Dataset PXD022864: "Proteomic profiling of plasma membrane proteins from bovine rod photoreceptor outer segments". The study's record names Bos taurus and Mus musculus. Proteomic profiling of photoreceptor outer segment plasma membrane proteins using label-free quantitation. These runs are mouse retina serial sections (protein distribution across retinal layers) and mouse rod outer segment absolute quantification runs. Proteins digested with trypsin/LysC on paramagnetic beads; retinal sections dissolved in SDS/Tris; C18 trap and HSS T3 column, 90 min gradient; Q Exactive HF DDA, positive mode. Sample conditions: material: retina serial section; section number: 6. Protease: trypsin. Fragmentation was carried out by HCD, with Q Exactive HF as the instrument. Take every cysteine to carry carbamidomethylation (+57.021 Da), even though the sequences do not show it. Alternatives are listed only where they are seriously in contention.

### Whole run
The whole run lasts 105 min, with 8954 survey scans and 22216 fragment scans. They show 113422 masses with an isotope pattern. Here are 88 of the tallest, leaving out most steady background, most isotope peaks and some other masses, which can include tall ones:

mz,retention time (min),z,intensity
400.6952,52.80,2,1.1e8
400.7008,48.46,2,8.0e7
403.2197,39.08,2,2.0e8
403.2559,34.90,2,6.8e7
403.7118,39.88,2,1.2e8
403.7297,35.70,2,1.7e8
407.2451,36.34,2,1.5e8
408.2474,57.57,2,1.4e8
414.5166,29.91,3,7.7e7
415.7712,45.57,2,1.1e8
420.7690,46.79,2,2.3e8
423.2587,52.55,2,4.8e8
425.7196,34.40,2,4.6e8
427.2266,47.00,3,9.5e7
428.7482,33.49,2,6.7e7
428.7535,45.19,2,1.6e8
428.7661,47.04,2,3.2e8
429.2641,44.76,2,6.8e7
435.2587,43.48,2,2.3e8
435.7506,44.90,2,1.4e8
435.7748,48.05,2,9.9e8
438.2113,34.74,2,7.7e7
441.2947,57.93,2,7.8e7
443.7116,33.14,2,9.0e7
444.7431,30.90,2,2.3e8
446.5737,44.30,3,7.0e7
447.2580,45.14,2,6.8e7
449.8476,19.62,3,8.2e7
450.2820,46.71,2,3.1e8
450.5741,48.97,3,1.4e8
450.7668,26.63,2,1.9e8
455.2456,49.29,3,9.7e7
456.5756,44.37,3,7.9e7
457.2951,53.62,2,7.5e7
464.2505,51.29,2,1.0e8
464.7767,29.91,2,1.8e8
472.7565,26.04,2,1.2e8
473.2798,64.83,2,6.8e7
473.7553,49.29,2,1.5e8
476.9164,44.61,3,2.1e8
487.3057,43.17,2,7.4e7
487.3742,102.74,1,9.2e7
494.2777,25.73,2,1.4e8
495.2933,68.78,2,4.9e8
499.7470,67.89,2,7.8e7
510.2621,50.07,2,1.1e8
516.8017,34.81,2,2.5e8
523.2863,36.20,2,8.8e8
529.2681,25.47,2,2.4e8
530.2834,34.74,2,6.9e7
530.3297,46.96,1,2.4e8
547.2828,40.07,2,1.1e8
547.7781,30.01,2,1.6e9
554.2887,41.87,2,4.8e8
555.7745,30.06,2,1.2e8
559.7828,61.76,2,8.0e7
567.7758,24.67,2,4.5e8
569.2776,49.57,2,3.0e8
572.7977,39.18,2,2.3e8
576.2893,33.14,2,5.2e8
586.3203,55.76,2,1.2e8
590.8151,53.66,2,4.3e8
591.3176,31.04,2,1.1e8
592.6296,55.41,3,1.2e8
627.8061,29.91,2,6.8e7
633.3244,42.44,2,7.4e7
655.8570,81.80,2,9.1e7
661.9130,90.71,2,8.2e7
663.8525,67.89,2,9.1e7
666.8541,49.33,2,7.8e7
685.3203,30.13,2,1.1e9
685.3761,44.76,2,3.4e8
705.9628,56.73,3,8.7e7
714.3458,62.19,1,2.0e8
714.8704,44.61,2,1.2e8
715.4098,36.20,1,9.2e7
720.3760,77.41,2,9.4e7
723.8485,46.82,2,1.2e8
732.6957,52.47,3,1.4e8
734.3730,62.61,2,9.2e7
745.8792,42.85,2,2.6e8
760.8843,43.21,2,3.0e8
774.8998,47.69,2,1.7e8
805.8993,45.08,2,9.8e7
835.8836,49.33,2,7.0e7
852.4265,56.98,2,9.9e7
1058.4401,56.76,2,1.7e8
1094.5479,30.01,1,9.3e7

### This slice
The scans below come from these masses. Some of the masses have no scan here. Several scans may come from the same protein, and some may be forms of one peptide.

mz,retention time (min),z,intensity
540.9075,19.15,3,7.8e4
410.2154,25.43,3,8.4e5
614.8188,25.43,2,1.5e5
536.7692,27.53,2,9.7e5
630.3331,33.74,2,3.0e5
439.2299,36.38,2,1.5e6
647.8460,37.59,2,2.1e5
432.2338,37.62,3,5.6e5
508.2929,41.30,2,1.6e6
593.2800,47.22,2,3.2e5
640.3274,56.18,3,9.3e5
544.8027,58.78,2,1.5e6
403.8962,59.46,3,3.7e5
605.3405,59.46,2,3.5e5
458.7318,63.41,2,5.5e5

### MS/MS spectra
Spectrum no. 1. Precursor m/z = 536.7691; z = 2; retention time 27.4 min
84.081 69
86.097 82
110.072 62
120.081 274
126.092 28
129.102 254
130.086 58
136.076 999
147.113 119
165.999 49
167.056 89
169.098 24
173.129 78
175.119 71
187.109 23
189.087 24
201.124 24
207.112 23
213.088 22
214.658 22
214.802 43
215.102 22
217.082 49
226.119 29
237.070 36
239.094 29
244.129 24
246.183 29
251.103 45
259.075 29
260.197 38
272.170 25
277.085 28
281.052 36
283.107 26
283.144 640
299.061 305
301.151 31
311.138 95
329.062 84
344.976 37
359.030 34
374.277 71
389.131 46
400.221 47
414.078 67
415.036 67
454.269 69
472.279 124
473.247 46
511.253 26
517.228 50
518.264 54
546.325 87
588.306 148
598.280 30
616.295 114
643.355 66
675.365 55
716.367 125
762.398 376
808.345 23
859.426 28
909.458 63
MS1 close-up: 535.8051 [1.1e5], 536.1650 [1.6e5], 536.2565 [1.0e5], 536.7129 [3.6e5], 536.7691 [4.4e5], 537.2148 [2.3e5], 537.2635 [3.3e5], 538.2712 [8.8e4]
Top candidate: YFSEGDKVK
Confidence: 0.99
Lower-ranked matches: none
From: Inosine-5'-monophosphate dehydrogenase 1 (Impdh1, P50096)
Peak identities:
y1: 147.113
y2: 246.183
y3: 374.277
y5: 546.325
y6: 675.365
y7: 762.398
y8: 909.458
b2: 311.138
y1-H2O: 129.102
y1-NH3: 130.086
y4-NH3: 472.279
a2: 283.144
internal SE-CO: 189.087
internal SE: 217.082
internal DK: 244.129
internal GDK: 301.151
internal SEGD: 389.131
internal GDKV: 400.221
immonium K-NH3: 84.081
immonium F: 120.081
immonium Y: 136.076

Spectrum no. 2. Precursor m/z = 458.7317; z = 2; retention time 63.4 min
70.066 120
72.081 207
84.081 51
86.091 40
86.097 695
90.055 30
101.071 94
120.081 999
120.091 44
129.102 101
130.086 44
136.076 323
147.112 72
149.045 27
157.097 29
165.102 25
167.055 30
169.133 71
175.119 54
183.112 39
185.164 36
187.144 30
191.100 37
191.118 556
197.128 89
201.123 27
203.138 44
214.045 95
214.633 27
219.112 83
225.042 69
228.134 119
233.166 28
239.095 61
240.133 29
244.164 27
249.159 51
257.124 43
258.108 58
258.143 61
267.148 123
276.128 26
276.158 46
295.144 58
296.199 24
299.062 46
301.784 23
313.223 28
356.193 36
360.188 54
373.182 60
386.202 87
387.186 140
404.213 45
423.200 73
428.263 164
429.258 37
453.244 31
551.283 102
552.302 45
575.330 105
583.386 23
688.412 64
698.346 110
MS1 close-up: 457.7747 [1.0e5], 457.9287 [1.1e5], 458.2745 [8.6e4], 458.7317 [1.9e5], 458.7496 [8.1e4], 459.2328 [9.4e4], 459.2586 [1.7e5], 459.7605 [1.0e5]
Top candidate: AFFFQEK
Confidence: 0.99
Lower-ranked matches: none
From: Pleckstrin homology domain-containing family A member 7 (Plekha7, Q3UIL6)
Peak identities:
y1: 147.112
y2: 276.158
y3: 404.213
y4: 551.283
y5: 698.346
b2: 219.112
y1-H2O: 129.102
y1-NH3: 130.086
y2-H2O: 258.143
y3-H2O: 386.202
y3-NH3: 387.186
a2: 191.118
internal FFQ: 423.200
immonium K-NH3: 84.081
immonium Q: 101.071
immonium F: 120.081

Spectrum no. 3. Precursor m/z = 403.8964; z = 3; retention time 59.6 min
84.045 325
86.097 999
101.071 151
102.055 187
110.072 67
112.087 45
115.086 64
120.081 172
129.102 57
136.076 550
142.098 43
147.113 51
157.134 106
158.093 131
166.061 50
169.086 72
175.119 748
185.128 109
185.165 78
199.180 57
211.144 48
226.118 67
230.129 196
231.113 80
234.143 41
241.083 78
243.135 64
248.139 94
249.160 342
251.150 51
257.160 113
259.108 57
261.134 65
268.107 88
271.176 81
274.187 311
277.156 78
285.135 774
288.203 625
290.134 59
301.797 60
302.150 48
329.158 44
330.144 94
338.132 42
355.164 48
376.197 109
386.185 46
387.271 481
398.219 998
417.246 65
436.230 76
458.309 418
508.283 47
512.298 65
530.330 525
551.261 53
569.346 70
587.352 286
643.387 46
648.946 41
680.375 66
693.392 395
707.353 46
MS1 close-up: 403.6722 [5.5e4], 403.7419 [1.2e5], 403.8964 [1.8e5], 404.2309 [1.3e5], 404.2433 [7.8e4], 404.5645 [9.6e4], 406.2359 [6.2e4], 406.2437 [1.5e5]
Top candidate: FHIPQEALVR
Confidence: 0.99
Lower-ranked matches: none
From: Rod cGMP-specific 3',5'-cyclic phosphodiesterase subunit alpha (Pde6a, P27664)
Peak identities:
y1: 175.119
y2: 274.187
y3: 387.271
y4: 458.309
y5: 587.352
b2: 285.135
b3: 398.219
b4 2+: 248.139
y1-NH3: 158.093
y2-NH3: 257.160
y5-H2O: 569.346
internal AL-CO: 157.134
internal AL: 185.128
internal IP: 211.144
internal PQ: 226.118
internal HI: 251.150
immonium E-H2O: 84.045
immonium L/I: 86.097
immonium Q: 101.071
immonium E: 102.055
immonium H: 110.072
immonium R-NH3: 112.087
immonium F: 120.081

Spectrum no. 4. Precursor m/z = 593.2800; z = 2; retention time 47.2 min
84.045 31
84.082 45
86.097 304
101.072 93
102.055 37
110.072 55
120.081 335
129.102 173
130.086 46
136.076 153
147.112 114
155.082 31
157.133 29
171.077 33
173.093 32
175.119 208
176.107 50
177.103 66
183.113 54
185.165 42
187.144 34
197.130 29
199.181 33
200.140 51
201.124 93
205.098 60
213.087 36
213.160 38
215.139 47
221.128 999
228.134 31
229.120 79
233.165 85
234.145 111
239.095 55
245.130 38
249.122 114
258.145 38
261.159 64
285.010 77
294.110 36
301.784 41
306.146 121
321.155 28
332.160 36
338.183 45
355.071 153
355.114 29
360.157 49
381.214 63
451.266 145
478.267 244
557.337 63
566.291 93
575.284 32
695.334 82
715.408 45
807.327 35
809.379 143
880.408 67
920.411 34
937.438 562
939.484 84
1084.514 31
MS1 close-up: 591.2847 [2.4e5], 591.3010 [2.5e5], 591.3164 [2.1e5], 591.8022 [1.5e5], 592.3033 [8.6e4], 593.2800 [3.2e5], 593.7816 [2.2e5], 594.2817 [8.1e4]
Top candidate: TFGANEDIYR
Confidence: 0.99
Lower-ranked matches: none
From: FRY like transcription coactivator (Fryl, F8VQ05)
Peak identities:
y1: 175.119
y2: 338.183
y3: 451.266
y4: 566.291
y5: 695.334
y6: 809.379
y7: 880.408
y8: 937.438
y9: 1084.514
b2: 249.122
b3: 306.146
y2-NH3: 321.155
y8-NH3: 920.411
a2: 221.128
internal FG-CO: 177.103
internal DI-CO: 201.124
internal FG: 205.098
internal DI: 229.120
immonium E-H2O: 84.045
immonium L/I: 86.097
immonium E: 102.055
immonium F: 120.081
immonium Y: 136.076

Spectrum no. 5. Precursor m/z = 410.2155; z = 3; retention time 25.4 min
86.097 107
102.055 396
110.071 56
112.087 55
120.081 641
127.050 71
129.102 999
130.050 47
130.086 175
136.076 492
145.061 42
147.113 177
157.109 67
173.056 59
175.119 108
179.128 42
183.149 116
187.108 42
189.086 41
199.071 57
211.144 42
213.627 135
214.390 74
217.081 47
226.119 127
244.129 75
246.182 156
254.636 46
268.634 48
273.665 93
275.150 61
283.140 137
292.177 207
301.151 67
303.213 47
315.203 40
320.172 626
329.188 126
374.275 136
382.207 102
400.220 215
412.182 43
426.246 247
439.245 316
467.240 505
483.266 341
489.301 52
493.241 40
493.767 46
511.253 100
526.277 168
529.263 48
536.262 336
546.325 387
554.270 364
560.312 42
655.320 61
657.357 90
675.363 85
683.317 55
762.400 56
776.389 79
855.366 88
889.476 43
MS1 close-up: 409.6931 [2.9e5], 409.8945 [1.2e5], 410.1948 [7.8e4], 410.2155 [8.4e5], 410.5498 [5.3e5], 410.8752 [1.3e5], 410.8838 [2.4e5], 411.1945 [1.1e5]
Relative to scan 1, this peptide measures about 156.10 Da heavier. The peaks in common include scan 1's y1, y2, y3, y5, y6 and y7. Shifted by that mass: scan 1's b2 to 467.240 (b3 here).
Top candidate: RYFSEGDKVK
Confidence: 0.99
Lower-ranked matches: none
From: Inosine-5'-monophosphate dehydrogenase 1 (Impdh1, P50096)
Peak identities:
y1: 147.113
y2: 246.182
y3: 374.275
y4: 489.301
y5: 546.325
y5 2+: 273.665
y6: 675.363
y7: 762.400
b2: 320.172
b3: 467.240
b4: 554.270
b5: 683.317
b7: 855.366
y1-H2O: 129.102
y1-NH3: 130.086
y3-NH3 2+: 179.128
y6-H2O: 657.357
y6-H2O 2+: 329.188
b4-H2O: 536.262
b4-H2O 2+: 268.634
a2: 292.177
a3: 439.245
a4: 526.277
a5: 655.320
internal GD-CO: 145.061
internal GD: 173.056
internal SE-CO: 189.086
internal SE-H2O: 199.071
internal SE: 217.081
internal DK: 244.129
internal GDK: 301.151
internal GDKV: 400.220
immonium E: 102.055
immonium R-NH3: 112.087
immonium F: 120.081
immonium Y: 136.076

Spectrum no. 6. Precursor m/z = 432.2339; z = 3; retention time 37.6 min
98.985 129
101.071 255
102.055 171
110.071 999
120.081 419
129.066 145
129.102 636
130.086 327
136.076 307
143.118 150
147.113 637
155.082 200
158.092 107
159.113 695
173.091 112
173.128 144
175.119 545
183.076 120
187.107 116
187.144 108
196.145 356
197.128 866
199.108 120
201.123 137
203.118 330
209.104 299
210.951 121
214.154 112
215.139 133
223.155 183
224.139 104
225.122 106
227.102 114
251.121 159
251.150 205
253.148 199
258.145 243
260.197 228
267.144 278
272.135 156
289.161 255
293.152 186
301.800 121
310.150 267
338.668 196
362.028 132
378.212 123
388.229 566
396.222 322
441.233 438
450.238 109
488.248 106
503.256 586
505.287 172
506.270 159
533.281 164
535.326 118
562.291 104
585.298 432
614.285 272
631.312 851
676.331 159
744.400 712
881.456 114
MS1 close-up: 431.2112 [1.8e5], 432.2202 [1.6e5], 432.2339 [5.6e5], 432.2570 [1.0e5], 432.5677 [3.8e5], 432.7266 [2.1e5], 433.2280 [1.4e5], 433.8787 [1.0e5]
Top candidate: QLTAHLQDVNR
Confidence: 0.99
Lower-ranked matches: none
From: Dynactin subunit 1 (Dctn1, O08788)
Peak identities:
y1: 175.119
y2: 289.161
y3: 388.229
y4: 503.256
y5: 631.312
y6: 744.400
y7: 881.456
y7 2+: 441.233
y1-NH3: 158.092
y2-NH3: 272.135
y5-NH3: 614.285
b2-H2O: 224.139
b2-NH3: 225.122
b4-H2O: 396.222
b5-H2O: 533.281
b5-H2O 2+: 267.144
a1: 101.071
a2: 214.154
internal TAH: 310.150
immonium H: 110.071

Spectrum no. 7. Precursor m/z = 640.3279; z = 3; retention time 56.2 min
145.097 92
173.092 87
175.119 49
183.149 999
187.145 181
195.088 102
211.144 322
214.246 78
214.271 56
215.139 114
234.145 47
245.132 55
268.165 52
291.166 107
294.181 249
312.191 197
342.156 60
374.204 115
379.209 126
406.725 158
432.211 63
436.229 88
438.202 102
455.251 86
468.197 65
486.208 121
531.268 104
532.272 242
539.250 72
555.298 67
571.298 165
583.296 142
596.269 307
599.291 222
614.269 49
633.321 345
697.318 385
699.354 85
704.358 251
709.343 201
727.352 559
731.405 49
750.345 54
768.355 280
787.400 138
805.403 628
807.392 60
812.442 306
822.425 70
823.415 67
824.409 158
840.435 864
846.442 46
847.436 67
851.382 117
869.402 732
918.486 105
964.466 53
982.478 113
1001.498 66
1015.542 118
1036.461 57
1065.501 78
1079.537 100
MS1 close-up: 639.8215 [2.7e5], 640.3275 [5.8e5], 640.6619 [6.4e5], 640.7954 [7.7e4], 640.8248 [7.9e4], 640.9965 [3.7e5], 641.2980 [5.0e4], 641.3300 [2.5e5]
Top candidate: IQHGFSGIPITATGTM[Oxidation]GSK
Confidence: 0.99
Lower-ranked matches: none
From: Inosine-5'-monophosphate dehydrogenase 1 (Impdh1, P50096)
Peak identities:
y2: 234.145
y3: 291.166
y4: 438.202
y5: 539.250
y6: 596.269
y7: 697.318
y8: 768.355
y9: 869.402
y10: 982.478
y11: 1079.537
b3: 379.209
b4: 436.229
b5: 583.296
b7: 727.352
b8: 840.435
y4-CH4SO: 374.204
y6-CH4SO: 532.272
y7-CH4SO: 633.321
y8-CH4SO: 704.358
y8-H2O: 750.345
y9-CH4SO: 805.403
y10-CH4SO: 918.486
y11-CH4SO: 1015.542
y11-H2O 2+: 531.268
b7-H2O: 709.343
b8-H2O: 822.425
b8-NH3: 823.415
a7: 699.354
a8: 812.442
internal TA-CO: 145.097
internal TA: 173.092
internal IP-CO: 183.149
internal IT-CO: 187.145
internal HG: 195.088
internal IP: 211.144
internal IT: 215.139
internal GIP: 268.165
internal PIT-H2O: 294.181
internal PIT: 312.191
internal HGF: 342.156

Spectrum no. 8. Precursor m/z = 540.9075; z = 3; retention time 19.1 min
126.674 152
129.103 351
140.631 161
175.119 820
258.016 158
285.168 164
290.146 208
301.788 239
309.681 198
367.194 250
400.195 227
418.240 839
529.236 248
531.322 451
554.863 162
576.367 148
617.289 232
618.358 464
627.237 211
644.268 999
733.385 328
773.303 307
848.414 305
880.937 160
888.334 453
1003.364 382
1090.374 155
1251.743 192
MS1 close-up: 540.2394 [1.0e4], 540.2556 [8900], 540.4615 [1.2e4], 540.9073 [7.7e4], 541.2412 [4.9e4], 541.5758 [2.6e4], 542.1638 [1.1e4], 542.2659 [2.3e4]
Top candidate: RQDEDEDDSLKDR
Confidence: 0.99
Lower-ranked matches: none
From: FRY like transcription coactivator (Fryl, F8VQ05)
Peak identities:
y1: 175.119
y2: 290.146
y3: 418.240
y4: 531.322
y5: 618.358
y5 2+: 309.681
y6: 733.385
y6 2+: 367.194
y7: 848.414
b2: 285.168
b3: 400.195
b4: 529.236
b5: 644.268
b6: 773.303
b7: 888.334
b8: 1003.364
b5-NH3: 627.237

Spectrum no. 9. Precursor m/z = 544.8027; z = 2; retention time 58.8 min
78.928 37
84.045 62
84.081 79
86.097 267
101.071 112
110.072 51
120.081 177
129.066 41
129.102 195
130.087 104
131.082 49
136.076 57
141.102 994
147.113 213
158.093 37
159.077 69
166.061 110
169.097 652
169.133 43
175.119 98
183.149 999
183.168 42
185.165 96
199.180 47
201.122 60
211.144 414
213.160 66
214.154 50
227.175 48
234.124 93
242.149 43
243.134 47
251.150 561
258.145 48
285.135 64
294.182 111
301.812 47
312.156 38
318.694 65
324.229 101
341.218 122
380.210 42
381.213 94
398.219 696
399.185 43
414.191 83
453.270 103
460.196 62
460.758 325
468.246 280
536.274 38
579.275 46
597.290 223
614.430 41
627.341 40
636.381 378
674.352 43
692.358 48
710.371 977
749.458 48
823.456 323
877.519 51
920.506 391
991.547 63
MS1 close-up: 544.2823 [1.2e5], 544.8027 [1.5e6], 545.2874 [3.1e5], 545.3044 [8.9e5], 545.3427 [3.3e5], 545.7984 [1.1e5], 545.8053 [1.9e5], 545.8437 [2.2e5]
Top candidate: PAPILESSFK
Confidence: 0.99
Lower-ranked matches: none
From: AP-3 complex subunit beta-2 (Ap3b2, Q9JME5)
Peak identities:
y1: 147.113
y2: 294.182
y3: 381.213
y4: 468.246
y5: 597.290
y6: 710.371
y7: 823.456
y8: 920.506
y8 2+: 460.758
y9: 991.547
b2: 169.097
y1-H2O: 129.102
y1-NH3: 130.087
y5-H2O: 579.275
y6-H2O: 692.358
a2: 141.102
internal PI-CO: 183.149
internal IL-CO: 199.180
internal PI: 211.144
internal IL: 227.175
internal LE: 243.134
internal PIL: 324.229
internal PILE: 453.270
immonium E-H2O: 84.045
immonium K-NH3: 84.081
immonium L/I: 86.097
immonium F: 120.081

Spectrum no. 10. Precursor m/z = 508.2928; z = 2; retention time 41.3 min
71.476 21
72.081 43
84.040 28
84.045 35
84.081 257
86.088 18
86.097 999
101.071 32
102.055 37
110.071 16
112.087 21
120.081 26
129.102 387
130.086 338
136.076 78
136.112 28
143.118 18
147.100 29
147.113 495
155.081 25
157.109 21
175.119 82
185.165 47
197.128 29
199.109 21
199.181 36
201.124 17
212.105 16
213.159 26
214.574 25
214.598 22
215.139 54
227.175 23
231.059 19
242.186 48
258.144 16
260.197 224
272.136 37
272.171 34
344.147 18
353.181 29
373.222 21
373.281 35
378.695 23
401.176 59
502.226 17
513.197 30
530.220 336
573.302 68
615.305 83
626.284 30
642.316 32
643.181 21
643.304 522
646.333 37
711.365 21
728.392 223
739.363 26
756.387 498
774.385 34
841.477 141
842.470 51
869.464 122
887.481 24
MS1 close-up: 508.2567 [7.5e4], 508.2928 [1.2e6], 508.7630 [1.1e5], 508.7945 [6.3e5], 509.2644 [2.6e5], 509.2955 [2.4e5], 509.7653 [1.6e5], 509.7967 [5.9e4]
Top candidate: RDEEILLK
Confidence: 0.99
Lower-ranked matches: none
From: Rod cGMP-specific 3',5'-cyclic phosphodiesterase subunit alpha (Pde6a, P27664)
Peak identities:
y1: 147.113
y2: 260.197
y3: 373.281
b2: 272.136
b3: 401.176
b4: 530.220
b5: 643.304
b6: 756.387
b6 2+: 378.695
b7: 869.464
y1-H2O: 129.102
y1-NH3: 130.086
y2-H2O: 242.186
b4-NH3: 513.197
b5-NH3: 626.284
b6-NH3: 739.363
a4: 502.226
a5: 615.305
a6: 728.392
a7: 841.477
internal IL-CO: 199.181
internal IL: 227.175
immonium E-H2O: 84.045
immonium K-NH3: 84.081
immonium L/I: 86.097
immonium E: 102.055
immonium R-NH3: 112.087

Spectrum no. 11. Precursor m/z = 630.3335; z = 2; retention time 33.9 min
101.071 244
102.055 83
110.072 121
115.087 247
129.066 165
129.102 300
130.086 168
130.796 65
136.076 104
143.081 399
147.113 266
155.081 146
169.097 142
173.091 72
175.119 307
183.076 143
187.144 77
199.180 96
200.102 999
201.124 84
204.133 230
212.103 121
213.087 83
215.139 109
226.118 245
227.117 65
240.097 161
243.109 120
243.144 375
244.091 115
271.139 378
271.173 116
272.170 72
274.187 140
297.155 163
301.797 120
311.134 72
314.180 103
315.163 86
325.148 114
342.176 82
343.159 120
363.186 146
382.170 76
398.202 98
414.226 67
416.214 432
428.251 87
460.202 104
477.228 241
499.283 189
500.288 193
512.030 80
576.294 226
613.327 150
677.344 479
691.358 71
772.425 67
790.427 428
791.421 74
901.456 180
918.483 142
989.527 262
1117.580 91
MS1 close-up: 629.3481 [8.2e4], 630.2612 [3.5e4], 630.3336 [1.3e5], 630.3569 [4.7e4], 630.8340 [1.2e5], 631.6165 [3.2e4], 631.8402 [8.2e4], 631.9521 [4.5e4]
Top candidate: AAGAAQLTVNSEK
Confidence: 0.99
Lower-ranked matches: none
From: AP-3 complex subunit beta-2 (Ap3b2, Q9JME5)
Peak identities:
y1: 147.113
y3: 363.186
y4: 477.228
y5: 576.294
y6: 677.344
y7: 790.427
y8: 918.483
y9: 989.527
y11: 1117.580
b2: 143.081
b3: 200.102
b4: 271.139
b5: 342.176
y1-H2O: 129.102
y1-NH3: 130.086
y4-NH3: 460.202
y7-H2O: 772.425
y8-NH3: 901.456
a2: 115.087
a4: 243.144
a5: 314.180
internal AG: 129.066
internal LT-CO: 187.144
internal TV: 201.124
internal LT: 215.139
internal TVN-H2O: 297.155
internal TVN: 315.163
internal LTVN: 428.251
immonium Q: 101.071
immonium E: 102.055

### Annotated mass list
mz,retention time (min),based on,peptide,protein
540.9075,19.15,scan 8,RQDEDEDDSLKDR,Fryl
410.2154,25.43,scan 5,RYFSEGDKVK,Impdh1
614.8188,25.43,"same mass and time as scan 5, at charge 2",RYFSEGDKVK,Impdh1
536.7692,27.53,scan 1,YFSEGDKVK,Impdh1
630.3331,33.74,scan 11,AAGAAQLTVNSEK,Ap3b2
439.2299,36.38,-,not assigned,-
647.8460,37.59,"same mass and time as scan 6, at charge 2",QLTAHLQDVNR,Dctn1
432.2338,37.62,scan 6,QLTAHLQDVNR,Dctn1
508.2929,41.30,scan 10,RDEEILLK,Pde6a
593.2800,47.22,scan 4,TFGANEDIYR,Fryl
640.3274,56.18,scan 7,IQHGFSGIPITATGTM[Oxidation]GSK,Impdh1
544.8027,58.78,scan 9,PAPILESSFK,Ap3b2
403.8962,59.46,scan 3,FHIPQEALVR,Pde6a
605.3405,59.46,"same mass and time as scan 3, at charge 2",FHIPQEALVR,Pde6a
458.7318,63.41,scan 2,AFFFQEK,Plekha7

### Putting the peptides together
- Scans 1, 5 and 7: 3 peptides of Inosine-5'-monophosphate dehydrogenase 1 (Impdh1, P50096). These scans cover residues 135-153 and 429-438 of its 514 residues.
- Scans 3 and 10: 2 peptides of Rod cGMP-specific 3',5'-cyclic phosphodiesterase subunit alpha (Pde6a, P27664). These scans cover residues 206-213 and 535-544 of its 859 residues.
- Scans 4 and 8: 2 peptides of FRY like transcription coactivator (Fryl, F8VQ05). These scans cover residues 1330-1342 and 2806-2815 of its 3007 residues.
- Scans 9 and 11: 2 peptides of AP-3 complex subunit beta-2 (Ap3b2, Q9JME5). These scans cover residues 608-617 and 1053-1065 of its 1082 residues.